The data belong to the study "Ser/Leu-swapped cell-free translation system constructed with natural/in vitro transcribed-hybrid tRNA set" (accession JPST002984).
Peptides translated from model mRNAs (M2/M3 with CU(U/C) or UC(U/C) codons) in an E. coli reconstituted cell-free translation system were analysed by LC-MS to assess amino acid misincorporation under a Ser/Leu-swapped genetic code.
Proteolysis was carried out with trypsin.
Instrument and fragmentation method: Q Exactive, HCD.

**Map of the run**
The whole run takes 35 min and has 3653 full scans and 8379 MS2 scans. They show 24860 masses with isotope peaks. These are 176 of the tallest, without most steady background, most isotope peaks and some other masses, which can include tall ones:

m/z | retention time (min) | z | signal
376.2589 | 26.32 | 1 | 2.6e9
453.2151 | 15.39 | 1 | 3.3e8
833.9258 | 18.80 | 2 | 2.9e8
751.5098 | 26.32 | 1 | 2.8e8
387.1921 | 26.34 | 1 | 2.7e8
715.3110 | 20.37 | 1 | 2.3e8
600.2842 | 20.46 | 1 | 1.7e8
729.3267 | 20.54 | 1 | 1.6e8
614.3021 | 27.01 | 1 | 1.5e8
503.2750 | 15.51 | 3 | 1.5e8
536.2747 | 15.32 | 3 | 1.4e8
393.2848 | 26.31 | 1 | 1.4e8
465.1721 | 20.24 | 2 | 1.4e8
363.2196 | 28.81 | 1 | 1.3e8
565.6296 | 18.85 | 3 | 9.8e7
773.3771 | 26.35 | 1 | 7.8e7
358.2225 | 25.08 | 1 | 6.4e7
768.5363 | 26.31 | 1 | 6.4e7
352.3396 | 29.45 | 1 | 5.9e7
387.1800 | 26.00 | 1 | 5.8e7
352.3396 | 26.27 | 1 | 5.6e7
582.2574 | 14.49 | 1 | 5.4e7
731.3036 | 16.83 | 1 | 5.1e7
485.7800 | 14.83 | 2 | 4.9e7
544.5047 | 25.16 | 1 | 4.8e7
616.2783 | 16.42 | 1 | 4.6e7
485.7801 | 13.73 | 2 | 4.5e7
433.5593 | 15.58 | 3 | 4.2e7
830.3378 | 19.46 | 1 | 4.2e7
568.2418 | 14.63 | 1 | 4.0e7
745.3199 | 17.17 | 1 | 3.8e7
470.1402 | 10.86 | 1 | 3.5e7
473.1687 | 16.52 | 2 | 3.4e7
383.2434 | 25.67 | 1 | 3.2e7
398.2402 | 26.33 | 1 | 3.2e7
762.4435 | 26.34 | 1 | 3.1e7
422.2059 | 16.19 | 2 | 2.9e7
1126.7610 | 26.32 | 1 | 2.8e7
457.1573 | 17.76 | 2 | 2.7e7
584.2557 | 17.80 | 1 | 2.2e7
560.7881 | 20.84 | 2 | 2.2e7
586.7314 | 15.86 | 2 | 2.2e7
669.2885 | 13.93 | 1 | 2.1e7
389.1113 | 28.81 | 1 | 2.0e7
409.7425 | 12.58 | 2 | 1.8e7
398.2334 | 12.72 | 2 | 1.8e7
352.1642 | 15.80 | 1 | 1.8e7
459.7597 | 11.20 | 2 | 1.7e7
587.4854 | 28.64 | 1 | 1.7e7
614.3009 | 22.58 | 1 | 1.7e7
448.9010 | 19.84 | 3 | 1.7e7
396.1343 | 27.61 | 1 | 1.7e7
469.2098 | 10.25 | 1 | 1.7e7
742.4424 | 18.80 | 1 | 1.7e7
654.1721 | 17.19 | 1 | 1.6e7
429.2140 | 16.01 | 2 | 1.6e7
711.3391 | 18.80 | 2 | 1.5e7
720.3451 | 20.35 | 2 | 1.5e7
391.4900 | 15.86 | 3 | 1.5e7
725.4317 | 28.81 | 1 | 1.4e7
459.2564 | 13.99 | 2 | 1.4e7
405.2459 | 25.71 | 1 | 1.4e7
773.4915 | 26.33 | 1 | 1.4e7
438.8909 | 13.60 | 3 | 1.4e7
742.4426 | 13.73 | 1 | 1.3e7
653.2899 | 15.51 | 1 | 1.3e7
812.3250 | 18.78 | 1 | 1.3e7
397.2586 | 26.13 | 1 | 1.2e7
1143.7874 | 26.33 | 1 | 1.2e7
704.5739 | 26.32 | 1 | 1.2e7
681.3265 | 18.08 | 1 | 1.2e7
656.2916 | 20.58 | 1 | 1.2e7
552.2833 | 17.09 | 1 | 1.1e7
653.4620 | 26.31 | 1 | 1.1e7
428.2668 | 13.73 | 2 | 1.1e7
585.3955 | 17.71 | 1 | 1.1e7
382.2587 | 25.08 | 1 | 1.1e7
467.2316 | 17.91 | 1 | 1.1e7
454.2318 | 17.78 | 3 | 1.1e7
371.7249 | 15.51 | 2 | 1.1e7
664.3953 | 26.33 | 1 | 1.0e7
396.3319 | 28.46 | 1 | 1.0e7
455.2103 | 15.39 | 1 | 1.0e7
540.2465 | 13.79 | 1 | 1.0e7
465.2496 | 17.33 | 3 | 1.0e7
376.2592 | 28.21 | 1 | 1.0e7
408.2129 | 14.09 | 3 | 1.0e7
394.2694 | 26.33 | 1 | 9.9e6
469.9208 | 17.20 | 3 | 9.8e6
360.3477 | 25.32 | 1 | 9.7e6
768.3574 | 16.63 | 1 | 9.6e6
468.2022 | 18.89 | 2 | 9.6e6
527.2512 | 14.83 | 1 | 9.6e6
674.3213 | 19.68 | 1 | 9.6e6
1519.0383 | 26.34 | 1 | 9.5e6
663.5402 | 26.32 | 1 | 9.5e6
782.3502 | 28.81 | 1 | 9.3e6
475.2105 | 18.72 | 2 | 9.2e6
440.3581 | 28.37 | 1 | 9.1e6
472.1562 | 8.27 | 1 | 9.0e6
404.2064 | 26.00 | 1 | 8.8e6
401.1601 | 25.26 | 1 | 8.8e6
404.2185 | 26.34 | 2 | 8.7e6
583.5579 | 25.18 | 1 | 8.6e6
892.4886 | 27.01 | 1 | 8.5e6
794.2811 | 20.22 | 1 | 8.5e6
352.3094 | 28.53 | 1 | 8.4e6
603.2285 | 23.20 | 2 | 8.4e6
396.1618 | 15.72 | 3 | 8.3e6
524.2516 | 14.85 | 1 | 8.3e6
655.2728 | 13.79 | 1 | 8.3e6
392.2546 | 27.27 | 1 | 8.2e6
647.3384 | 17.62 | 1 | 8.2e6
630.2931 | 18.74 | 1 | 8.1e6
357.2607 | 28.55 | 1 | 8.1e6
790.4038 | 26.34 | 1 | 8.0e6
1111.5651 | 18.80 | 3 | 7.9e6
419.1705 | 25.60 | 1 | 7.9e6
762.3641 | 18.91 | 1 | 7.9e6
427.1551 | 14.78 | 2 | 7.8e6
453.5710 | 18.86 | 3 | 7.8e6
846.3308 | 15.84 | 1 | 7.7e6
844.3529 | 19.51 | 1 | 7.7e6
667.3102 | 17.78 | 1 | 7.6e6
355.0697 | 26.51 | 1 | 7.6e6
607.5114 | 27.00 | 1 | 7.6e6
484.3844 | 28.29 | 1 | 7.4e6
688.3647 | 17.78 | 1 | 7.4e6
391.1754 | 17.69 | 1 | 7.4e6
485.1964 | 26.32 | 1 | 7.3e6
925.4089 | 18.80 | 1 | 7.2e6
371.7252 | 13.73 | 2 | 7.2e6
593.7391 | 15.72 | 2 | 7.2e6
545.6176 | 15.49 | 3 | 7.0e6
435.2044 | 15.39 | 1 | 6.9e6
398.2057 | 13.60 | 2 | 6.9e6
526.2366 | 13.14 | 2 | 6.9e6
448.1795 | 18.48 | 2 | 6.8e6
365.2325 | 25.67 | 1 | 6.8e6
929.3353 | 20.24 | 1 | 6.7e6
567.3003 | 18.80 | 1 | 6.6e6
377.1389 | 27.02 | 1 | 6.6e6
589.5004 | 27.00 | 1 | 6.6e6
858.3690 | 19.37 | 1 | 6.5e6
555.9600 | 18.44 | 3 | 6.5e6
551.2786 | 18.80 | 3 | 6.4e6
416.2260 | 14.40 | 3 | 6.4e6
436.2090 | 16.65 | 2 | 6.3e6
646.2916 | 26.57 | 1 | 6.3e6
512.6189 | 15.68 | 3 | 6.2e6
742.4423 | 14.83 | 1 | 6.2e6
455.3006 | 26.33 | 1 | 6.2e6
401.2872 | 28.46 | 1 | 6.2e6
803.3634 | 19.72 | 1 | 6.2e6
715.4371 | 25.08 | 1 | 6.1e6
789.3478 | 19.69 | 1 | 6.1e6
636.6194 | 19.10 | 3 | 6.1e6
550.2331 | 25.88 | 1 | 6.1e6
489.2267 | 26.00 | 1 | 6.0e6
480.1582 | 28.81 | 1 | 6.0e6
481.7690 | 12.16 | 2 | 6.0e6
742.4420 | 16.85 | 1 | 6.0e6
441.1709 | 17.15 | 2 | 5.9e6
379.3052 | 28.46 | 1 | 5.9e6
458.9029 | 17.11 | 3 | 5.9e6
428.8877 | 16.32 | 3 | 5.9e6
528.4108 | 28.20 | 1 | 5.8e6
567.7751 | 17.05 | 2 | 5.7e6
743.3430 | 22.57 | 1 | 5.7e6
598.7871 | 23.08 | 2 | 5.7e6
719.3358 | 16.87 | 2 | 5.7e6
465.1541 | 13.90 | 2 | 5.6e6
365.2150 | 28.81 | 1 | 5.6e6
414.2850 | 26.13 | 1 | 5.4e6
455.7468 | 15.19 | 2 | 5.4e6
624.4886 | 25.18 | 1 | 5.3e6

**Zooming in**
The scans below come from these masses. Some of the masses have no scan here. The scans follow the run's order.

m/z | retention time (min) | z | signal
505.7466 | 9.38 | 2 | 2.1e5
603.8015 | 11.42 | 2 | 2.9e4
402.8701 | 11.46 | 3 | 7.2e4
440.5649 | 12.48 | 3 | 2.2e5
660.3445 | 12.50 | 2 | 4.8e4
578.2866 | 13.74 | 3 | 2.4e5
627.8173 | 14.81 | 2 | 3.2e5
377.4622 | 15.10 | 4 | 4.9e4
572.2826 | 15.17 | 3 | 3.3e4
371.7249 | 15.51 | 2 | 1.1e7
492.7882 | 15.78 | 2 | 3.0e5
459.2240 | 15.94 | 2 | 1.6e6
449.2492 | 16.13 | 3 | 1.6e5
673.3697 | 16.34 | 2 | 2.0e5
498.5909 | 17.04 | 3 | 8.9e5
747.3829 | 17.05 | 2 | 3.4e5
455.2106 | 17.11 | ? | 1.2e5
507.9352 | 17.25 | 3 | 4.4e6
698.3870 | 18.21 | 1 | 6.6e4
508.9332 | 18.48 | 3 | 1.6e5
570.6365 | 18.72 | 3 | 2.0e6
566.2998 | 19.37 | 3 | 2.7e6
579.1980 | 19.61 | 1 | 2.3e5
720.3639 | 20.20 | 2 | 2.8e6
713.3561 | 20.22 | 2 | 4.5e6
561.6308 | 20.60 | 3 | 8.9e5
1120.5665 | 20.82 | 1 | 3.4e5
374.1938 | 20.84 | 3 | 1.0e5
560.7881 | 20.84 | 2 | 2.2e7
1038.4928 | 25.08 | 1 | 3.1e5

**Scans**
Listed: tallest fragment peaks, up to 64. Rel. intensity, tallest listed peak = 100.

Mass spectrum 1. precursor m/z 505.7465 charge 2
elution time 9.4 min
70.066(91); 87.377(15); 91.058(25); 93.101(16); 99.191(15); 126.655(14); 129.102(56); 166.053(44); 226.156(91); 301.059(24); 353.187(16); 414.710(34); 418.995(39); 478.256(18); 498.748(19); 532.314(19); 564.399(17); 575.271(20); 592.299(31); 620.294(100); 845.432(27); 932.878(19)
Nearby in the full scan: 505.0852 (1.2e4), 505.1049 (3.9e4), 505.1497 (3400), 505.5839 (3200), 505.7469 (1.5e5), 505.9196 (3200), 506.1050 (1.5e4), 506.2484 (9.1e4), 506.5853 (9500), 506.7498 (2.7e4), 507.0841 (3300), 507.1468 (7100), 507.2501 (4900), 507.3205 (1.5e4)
Marked peaks: 70.066 immonium P | 620.294 y5
Sequence: KFDFDELP, 0.50 / another sequence or form, 0.50

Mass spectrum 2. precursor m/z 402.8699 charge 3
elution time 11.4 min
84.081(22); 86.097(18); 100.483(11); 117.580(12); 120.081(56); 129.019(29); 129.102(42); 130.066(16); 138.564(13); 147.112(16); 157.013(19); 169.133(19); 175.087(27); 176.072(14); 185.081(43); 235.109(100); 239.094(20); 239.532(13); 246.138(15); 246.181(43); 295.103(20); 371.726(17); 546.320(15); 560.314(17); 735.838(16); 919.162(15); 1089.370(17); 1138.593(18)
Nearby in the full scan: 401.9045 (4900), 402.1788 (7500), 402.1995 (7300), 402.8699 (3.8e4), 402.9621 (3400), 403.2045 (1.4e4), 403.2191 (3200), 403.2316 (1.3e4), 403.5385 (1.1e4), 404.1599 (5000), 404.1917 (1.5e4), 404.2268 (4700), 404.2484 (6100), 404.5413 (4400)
Marked peaks: 84.081 immonium K-NH3 | 120.081 immonium F | 129.102 y1-H2O | 147.112 y1 | 235.109 a2 | 246.181 y2 | 371.726 y7++ | 546.320 y5
Sequence: DFDSPVGKDVK, 0.85 / another sequence or form, 0.15

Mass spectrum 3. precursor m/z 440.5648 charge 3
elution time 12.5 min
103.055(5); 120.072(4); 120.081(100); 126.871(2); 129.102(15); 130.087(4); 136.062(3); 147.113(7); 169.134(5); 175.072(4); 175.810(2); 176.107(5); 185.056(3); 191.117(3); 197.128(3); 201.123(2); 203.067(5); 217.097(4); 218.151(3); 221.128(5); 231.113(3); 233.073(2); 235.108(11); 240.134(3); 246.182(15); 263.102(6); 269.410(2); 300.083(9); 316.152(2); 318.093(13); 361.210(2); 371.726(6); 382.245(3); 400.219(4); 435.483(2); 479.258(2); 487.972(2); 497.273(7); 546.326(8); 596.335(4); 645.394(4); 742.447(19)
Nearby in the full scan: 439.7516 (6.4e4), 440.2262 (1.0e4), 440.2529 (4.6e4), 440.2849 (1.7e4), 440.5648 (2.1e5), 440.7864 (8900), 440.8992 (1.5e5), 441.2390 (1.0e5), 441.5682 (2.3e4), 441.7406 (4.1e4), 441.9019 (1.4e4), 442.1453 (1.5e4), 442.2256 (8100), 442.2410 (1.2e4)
Marked peaks: 120.081 immonium F | 129.102 y1-H2O | 130.087 y1-NH3 | 147.113 y1 | 169.134 int. PV-CO | 175.072 a2 | 185.056 b2-H2O | 197.128 int. PV | 203.067 b2 | 217.097 int. SF-H2O | 235.108 int. SF | 246.182 y2 | 263.102 int. FD | 361.210 y3 | 371.726 y7++ | 382.245 int. PVGK | 400.219 int. VGKD | 497.273 int. PVGKD | 546.326 y5 | 645.394 y6 | 742.447 y7
Sequence: DSFDLPVGKDVK, 0.98

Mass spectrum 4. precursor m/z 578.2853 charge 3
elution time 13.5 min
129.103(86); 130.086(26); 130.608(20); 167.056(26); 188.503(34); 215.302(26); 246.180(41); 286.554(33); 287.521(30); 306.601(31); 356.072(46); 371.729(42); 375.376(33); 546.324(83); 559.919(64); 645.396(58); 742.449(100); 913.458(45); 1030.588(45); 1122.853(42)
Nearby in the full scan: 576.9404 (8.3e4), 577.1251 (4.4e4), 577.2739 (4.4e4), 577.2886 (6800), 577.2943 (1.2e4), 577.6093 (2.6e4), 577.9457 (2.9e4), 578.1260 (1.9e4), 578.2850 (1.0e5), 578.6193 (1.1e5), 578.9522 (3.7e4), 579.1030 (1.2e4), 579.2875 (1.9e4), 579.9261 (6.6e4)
Marked peaks: 129.103 y1-H2O | 130.086 y1-NH3 | 246.180 y2 | 371.729 y7++ | 546.324 y5 | 645.396 y6 | 742.449 y7
Sequence: M(ox)KFDFDTSPVGKDVK isolated at M+3, 0.90

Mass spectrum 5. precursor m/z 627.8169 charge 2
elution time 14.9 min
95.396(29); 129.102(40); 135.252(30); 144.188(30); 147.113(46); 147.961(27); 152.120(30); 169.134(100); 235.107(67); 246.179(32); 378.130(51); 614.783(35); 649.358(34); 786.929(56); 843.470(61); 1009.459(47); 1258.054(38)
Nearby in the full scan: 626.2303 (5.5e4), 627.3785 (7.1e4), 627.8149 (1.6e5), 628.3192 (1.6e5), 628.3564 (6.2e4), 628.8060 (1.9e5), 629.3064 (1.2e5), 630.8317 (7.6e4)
Marked peaks: 129.102 y1-H2O | 147.113 y1 | 246.179 y2 | 1009.459 b9
Sequence: YFDSPVGKDVK, 0.55 / another sequence or form, 0.45

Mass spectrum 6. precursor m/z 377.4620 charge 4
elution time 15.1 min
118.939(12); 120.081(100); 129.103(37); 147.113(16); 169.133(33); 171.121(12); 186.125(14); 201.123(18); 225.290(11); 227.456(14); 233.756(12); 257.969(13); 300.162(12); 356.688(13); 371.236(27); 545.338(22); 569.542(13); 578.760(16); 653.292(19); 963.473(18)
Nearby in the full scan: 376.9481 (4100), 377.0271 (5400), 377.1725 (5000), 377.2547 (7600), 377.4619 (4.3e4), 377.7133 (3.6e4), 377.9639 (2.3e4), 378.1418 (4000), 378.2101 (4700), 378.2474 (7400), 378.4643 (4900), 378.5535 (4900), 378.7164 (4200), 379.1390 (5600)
Marked peaks: 120.081 immonium F | 129.103 y1-H2O | 147.113 y1 | 653.292 b5
Sequence: KFDFDVILPWVK, 0.60 / another sequence or form, 0.40

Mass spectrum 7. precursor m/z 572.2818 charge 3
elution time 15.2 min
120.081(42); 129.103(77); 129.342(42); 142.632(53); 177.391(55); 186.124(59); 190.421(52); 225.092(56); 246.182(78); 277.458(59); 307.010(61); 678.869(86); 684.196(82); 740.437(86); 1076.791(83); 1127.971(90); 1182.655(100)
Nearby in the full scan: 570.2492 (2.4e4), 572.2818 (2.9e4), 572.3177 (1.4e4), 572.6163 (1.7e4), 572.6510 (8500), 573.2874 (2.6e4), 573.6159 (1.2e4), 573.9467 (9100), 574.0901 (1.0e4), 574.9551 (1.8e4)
Marked peaks: 120.081 immonium F | 129.103 y1-H2O | 246.182 y2
Sequence: KFDFDDDSPVGKDVK isolated at M+3, 0.45 / another sequence or form, 0.55

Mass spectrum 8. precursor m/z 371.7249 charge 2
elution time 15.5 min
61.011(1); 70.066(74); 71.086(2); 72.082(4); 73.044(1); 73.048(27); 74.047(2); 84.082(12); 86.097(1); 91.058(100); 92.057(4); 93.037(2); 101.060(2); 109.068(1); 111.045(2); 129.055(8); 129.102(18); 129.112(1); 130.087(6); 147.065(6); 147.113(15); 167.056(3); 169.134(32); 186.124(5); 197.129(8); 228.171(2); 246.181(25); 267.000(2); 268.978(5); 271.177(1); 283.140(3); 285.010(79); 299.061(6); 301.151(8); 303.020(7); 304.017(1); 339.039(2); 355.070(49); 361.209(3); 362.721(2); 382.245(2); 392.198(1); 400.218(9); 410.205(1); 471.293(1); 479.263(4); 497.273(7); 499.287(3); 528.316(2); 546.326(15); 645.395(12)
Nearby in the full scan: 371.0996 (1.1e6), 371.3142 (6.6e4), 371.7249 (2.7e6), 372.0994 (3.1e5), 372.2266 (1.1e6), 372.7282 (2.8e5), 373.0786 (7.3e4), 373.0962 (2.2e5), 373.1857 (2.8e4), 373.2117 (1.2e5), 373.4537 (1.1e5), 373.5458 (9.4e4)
Compared with scan 2, this peptide measures about 464.15 Da lighter. Shared peaks include that scan's y1, y2 and y5.
Marked peaks: 70.066 immonium P | 72.082 immonium V | 84.082 immonium K-NH3 | 129.102 y1-H2O | 130.087 y1-NH3 | 147.113 y1 | 169.134 a2 | 197.129 b2 | 228.171 y2-H2O | 246.181 y2 | 301.151 int. GKD | 361.209 y3 | 362.721 precursor-H2O++ | 382.245 b4 | 400.218 int. VGKD | 471.293 y4-H2O | 479.263 b5-H2O | 497.273 b5 | 528.316 y5-H2O | 546.326 y5 | 645.395 y6
Sequence: PVGKDVK, 0.98

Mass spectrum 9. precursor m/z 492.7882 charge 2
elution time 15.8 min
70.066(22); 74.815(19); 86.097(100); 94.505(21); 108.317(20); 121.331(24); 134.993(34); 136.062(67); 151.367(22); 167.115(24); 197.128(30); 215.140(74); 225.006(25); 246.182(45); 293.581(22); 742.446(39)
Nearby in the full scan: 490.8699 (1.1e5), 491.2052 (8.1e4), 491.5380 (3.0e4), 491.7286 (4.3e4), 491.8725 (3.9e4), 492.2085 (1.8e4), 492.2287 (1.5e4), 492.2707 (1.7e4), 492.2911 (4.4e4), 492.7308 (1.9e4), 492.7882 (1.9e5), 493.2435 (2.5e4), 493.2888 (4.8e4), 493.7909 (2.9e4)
Marked peaks: 70.066 immonium P | 86.097 immonium L/I | 197.128 int. PV | 215.140 a2 | 246.182 y2 | 742.446 y7
Sequence: ELPVGKDVK, 0.35 / another sequence or form, 0.65

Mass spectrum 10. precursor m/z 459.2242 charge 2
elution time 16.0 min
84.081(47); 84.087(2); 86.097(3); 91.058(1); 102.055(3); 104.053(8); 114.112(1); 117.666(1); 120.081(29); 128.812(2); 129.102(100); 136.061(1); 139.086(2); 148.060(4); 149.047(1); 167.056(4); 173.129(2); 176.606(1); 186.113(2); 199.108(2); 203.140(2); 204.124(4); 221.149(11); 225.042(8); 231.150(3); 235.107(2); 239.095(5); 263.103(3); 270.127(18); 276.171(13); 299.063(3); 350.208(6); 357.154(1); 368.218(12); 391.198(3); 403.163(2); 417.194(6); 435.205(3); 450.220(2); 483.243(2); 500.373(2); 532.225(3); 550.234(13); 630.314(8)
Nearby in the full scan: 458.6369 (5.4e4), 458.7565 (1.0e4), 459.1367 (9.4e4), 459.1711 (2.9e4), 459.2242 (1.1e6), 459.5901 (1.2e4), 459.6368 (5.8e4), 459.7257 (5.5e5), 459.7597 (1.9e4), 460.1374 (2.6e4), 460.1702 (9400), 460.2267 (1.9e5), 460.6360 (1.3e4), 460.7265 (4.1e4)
Marked peaks: no ion series assigned
Sequence: not identified

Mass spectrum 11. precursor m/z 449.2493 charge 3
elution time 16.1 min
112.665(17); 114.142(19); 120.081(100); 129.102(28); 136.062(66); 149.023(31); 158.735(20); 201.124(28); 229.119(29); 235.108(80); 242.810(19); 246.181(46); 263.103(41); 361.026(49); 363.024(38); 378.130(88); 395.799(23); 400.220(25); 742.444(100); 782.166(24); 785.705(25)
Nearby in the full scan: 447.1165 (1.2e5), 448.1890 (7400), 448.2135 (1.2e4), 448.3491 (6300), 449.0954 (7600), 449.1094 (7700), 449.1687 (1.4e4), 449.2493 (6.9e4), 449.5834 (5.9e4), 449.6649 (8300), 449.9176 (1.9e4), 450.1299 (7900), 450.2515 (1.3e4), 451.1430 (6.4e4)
Marked peaks: 120.081 immonium F | 129.102 y1-H2O | 201.124 int. DL-CO | 229.119 int. DL | 235.108 a2 | 246.181 y2 | 263.103 b2 | 400.220 int. VGKD | 742.444 y7
Sequence: FDLDLPVGKDVK, 0.75 / another sequence or form, 0.25

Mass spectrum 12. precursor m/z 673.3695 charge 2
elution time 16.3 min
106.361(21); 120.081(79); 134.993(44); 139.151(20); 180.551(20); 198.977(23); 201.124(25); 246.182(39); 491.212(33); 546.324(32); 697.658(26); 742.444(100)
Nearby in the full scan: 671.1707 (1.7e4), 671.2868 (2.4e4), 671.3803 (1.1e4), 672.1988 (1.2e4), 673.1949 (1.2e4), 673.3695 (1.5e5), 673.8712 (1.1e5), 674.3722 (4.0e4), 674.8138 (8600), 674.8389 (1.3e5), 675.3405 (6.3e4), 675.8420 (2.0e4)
Marked peaks: 120.081 immonium F | 246.182 y2 | 491.212 b4 | 546.324 y5 | 742.444 y7
Sequence: FDLDLPVGKDVK, 0.85 / another sequence or form, 0.15

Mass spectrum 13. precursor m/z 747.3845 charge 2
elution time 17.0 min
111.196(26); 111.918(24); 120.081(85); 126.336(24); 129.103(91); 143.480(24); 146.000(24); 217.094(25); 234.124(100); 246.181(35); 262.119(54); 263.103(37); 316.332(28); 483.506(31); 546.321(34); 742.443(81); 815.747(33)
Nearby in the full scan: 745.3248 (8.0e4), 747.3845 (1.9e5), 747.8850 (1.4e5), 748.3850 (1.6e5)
Marked peaks: 120.081 immonium F | 129.103 y1-H2O | 246.181 y2 | 263.103 b2 | 546.321 y5 | 742.443 y7
Sequence: FDFDNLPVGKDVK, 0.90

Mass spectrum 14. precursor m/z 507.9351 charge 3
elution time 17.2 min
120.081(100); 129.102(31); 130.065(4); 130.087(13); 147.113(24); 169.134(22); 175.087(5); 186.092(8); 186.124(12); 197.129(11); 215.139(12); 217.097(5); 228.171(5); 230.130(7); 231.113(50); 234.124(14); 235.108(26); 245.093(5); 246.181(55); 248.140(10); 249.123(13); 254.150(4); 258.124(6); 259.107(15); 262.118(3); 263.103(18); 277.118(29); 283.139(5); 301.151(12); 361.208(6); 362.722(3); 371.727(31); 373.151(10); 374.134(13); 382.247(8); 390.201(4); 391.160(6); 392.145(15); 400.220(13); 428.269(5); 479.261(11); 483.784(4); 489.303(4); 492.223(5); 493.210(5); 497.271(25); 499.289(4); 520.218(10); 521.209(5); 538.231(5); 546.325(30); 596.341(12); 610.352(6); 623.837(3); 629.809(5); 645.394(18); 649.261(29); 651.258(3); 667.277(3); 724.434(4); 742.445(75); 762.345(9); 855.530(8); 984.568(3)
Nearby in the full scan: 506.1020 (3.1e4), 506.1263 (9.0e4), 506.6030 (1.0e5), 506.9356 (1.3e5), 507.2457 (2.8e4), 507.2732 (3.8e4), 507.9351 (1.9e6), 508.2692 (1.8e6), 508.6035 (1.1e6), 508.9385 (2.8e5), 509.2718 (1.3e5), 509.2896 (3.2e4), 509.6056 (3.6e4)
Marked peaks: no ion series assigned
Sequence: no reliable match

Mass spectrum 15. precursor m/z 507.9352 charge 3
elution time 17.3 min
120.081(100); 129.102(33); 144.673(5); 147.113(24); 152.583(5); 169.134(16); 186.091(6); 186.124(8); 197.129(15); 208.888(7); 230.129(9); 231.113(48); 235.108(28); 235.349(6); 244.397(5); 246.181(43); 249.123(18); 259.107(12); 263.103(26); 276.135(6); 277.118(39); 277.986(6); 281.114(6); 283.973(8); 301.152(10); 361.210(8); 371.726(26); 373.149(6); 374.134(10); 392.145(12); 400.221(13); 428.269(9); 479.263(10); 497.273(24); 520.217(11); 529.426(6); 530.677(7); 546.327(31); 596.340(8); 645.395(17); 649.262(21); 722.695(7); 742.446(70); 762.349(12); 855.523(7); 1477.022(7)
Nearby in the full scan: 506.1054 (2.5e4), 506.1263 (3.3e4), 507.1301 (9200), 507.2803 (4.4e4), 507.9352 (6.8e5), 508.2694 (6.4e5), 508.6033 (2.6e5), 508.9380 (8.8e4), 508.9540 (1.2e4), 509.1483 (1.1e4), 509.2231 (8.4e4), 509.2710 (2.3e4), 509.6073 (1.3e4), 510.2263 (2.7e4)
Marked peaks: no ion series assigned
Sequence: no peptide assigned

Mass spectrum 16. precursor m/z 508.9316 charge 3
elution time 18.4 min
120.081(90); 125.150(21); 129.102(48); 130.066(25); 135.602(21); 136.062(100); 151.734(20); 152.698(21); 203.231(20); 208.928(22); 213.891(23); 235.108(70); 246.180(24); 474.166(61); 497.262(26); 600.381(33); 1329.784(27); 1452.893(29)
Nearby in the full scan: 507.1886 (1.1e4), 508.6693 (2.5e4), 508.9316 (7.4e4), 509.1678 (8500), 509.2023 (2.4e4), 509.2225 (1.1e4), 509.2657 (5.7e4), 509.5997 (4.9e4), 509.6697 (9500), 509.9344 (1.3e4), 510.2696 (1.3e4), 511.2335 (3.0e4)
Marked peaks: 120.081 immonium F | 129.102 y1-H2O | 246.180 y2
Sequence: KFDFDEPVGKDVK isolated at M+1, 0.50 / another sequence or form, 0.50

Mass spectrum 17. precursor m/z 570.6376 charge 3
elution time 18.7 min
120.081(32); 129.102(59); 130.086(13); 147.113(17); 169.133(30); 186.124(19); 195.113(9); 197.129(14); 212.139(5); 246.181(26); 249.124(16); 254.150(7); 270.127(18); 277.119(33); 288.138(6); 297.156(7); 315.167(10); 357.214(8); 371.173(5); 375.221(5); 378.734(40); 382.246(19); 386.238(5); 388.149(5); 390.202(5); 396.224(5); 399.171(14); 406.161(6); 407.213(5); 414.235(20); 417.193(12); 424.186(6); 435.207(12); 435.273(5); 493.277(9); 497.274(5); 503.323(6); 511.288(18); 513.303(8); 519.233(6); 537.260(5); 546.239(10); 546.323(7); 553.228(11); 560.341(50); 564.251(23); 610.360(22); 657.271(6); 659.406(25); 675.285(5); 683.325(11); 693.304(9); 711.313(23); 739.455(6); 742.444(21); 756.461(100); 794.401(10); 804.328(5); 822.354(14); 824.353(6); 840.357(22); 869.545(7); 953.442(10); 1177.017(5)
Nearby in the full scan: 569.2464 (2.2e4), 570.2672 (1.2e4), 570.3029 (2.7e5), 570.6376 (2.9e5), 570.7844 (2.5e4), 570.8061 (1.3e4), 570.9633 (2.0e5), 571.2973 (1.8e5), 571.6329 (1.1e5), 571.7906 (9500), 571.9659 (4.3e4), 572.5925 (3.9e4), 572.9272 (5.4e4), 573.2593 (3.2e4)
Marked peaks: no ion series assigned
Sequence: unidentified

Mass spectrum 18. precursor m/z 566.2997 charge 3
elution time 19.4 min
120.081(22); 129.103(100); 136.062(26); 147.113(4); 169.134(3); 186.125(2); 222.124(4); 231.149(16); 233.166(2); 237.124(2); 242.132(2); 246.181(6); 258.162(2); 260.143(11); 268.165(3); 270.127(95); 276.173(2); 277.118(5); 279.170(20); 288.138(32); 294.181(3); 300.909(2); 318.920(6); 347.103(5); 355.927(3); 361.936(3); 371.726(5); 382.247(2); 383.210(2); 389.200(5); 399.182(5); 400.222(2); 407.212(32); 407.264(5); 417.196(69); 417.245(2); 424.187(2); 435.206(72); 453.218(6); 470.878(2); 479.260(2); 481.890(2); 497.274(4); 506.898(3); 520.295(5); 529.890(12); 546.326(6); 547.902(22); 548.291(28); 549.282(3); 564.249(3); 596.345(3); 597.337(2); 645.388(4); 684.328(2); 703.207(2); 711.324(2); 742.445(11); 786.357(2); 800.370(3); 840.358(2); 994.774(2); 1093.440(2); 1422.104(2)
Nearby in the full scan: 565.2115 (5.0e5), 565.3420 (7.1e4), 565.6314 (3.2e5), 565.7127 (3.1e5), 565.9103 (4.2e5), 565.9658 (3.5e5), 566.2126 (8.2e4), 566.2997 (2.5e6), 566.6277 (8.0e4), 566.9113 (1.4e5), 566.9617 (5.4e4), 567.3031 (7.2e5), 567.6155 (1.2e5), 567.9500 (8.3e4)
Marked peaks: 120.081 immonium F | 129.103 y1-H2O | 147.113 y1 | 242.132 b2-H2O | 246.181 y2 | 260.143 b2 | 371.726 y7++ | 389.200 b3-H2O | 407.212 b3 | 546.326 y5 | 645.388 y6 | 742.445 y7
Sequence: MKFDFDGLPVGKDVK isolated at M+1, 0.90

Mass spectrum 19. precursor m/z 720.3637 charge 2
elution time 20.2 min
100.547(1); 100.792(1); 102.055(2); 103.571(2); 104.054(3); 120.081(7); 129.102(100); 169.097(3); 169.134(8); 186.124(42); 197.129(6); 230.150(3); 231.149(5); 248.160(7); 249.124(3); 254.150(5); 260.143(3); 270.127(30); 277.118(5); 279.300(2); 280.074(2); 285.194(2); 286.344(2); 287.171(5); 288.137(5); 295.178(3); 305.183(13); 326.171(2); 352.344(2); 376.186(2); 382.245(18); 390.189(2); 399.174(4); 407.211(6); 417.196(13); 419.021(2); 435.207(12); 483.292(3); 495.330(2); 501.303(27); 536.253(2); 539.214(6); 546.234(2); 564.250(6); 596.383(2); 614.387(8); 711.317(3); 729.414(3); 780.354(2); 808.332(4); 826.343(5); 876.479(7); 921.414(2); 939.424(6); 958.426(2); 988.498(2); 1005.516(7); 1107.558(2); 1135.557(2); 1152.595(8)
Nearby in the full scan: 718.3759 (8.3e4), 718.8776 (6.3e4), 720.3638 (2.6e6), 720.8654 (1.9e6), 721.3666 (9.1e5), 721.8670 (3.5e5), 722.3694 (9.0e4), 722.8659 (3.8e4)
Marked peaks: 104.054 immonium M | 120.081 immonium F | 129.102 y1-H2O | 186.124 y2-H2O | 285.194 y3-H2O | 382.245 y4-H2O | 483.292 y5-H2O | 501.303 y5 | 536.253 a4 | 546.234 b4-H2O | 564.250 b4 | 596.383 y6-H2O | 614.387 y6 | 711.317 b5 | 729.414 y7 | 808.332 b6-H2O | 826.343 b6 | 876.479 y8 | 921.414 b7-H2O | 939.424 b7
Sequence: (+26)-M(ox)KFDFDLTPVGK, 0.25 / (+26)-M(ox)KFDFDTLPVGK, 0.10 / another sequence or form, 0.65

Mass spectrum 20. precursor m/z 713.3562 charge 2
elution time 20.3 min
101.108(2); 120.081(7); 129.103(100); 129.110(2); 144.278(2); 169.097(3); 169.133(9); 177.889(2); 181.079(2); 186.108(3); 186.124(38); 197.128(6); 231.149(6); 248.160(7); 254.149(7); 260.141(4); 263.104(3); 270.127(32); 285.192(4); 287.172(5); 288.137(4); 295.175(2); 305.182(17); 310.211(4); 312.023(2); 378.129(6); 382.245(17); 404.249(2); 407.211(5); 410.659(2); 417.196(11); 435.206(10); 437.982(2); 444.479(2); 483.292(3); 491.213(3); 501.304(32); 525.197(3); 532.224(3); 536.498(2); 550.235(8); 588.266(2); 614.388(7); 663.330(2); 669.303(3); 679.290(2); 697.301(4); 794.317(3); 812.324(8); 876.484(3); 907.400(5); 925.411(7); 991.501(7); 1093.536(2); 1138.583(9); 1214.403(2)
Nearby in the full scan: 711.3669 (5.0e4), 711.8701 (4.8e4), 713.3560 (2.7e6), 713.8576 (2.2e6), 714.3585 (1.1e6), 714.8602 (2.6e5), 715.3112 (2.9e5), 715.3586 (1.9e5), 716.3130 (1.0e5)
Marked peaks: 101.108 immonium K | 120.081 immonium F | 129.103 y1-H2O | 186.124 y2-H2O | 254.149 int. PVG | 260.141 a2 | 270.127 b2-H2O | 285.192 y3-H2O | 288.137 b2 | 378.129 int. DFD | 382.245 y4-H2O | 407.211 a3 | 417.196 b3-H2O | 435.206 b3 | 483.292 y5-H2O | 491.213 int. DFDL | 501.304 y5 | 525.197 int. FDFD | 532.224 b4-H2O | 550.235 b4 | 614.388 y6 | 669.303 a5 | 679.290 b5-H2O | 697.301 b5 | 794.317 b6-H2O | 812.324 b6 | 876.484 y8 | 907.400 b7-H2O | 925.411 b7 | 991.501 y9 | 1138.583 y10
Sequence: (fo)-MKFDFDLTPVGK, 0.35 / another sequence or form, 0.65

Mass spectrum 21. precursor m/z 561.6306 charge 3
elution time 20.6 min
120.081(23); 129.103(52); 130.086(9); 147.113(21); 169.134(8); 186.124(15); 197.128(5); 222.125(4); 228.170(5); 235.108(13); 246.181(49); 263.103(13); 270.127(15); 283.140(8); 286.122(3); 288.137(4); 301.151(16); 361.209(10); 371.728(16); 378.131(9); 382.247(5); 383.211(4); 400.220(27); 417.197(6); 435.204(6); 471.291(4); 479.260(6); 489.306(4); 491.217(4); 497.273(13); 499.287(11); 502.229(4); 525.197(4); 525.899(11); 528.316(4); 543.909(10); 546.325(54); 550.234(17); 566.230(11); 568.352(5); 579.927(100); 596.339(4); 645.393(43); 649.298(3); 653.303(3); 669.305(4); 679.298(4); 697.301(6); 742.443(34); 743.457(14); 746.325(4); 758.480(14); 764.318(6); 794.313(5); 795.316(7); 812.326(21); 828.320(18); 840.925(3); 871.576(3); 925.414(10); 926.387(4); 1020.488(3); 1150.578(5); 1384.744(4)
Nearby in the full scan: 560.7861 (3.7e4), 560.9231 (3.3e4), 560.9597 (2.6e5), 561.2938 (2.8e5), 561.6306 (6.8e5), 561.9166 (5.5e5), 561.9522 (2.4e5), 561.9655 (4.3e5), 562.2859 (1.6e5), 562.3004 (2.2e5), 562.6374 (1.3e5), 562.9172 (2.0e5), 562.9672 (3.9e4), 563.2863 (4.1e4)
Marked peaks: 120.081 immonium F | 129.103 y1-H2O | 130.086 y1-NH3 | 147.113 y1 | 228.170 y2-H2O | 246.181 y2 | 301.151 int. GKD | 361.209 y3 | 371.728 y7++ | 378.131 int. DFD | 382.247 int. PVGK | 400.220 int. VGKD | 471.291 y4-H2O | 489.306 y4 | 497.273 int. PVGKD | 525.197 int. FDFD | 528.316 y5-H2O | 546.325 y5 | 596.339 int. PVGKDV | 645.393 y6 | 653.303 b5 | 742.443 y7
Sequence: KFDFDGDLPVGKDVK isolated at M+3, 0.85 / MKFDFDRPVGKDVK isolated at M+1, 0.15

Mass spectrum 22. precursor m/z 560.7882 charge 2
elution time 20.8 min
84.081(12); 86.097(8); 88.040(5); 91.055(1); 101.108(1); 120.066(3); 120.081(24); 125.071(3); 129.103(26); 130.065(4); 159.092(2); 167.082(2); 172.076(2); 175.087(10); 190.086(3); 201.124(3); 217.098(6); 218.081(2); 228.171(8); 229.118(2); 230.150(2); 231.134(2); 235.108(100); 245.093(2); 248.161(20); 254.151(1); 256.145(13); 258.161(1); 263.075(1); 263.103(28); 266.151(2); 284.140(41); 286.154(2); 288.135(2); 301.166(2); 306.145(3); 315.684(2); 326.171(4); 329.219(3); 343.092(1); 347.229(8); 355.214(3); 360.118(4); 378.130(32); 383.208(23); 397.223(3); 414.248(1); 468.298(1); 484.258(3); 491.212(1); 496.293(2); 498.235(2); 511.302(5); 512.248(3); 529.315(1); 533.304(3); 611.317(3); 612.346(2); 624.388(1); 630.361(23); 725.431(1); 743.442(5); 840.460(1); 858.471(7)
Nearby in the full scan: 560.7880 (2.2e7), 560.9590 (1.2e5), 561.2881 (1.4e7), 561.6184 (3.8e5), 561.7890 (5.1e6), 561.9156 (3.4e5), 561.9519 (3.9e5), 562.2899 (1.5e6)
Marked peaks: 84.081 immonium K-NH3 | 86.097 immonium L/I | 88.040 a1 | 101.108 immonium K | 120.066 y1 | 120.081 immonium F | 159.092 immonium W | 201.124 int. DL-CO | 228.171 int. VK | 229.118 int. DL | 230.150 y2-H2O | 231.134 y2-NH3 | 235.108 a2 | 245.093 b2-H2O | 248.161 y2 | 256.145 int. PW-CO | 258.161 int. WV-CO | 263.103 b2 | 284.140 int. PW | 286.154 int. WV | 315.684 y5++ | 326.171 int. DLP | 329.219 y3-H2O | 347.229 y3 | 360.118 b3-H2O | 378.130 b3 | 383.208 int. PWV | 397.223 int. LPW | 414.248 int. WVK | 491.212 b4 | 496.293 int. LPWV | 511.302 int. PWVK | 512.248 int. DLPW | 533.304 y4 | 612.346 y5-H2O | 630.361 y5 | 725.431 y6-H2O | 743.442 y6 | 840.460 y7-H2O | 858.471 y7
Sequence: DFDLPWVKT, 0.99

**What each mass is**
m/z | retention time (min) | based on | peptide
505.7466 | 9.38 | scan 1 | KFDFDELP (uncertain)
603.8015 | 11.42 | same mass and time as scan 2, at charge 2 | DFDSPVGKDVK
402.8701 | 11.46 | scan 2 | DFDSPVGKDVK
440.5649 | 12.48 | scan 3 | DSFDLPVGKDVK
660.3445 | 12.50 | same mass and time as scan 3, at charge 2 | DSFDLPVGKDVK
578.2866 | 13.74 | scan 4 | M(ox)KFDFDTSPVGKDVK isolated at M+3
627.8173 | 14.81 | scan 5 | YFDSPVGKDVK (uncertain)
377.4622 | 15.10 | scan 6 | KFDFDVILPWVK (uncertain)
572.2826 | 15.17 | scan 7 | KFDFDDDSPVGKDVK isolated at M+3 (only a guess)
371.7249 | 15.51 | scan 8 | PVGKDVK
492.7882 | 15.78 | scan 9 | ELPVGKDVK (only a guess)
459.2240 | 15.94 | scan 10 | unassigned
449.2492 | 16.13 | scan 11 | FDLDLPVGKDVK (uncertain)
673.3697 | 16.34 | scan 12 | FDLDLPVGKDVK
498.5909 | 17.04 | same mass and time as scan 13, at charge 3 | FDFDNLPVGKDVK
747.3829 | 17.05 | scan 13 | FDFDNLPVGKDVK
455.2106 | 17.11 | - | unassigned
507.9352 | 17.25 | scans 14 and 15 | unassigned
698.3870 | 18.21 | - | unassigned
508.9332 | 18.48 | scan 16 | KFDFDEPVGKDVK isolated at M+1 (uncertain)
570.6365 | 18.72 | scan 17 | unassigned
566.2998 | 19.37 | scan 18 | MKFDFDGLPVGKDVK isolated at M+1
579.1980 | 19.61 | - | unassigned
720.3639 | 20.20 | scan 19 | (+26)-M(ox)KFDFDLTPVGK (only a guess)
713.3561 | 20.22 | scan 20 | (fo)-MKFDFDLTPVGK (only a guess)
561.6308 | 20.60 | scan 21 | KFDFDGDLPVGKDVK isolated at M+3
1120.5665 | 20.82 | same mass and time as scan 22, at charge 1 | DFDLPWVKT
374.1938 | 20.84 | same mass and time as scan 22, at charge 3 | DFDLPWVKT
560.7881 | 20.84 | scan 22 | DFDLPWVKT
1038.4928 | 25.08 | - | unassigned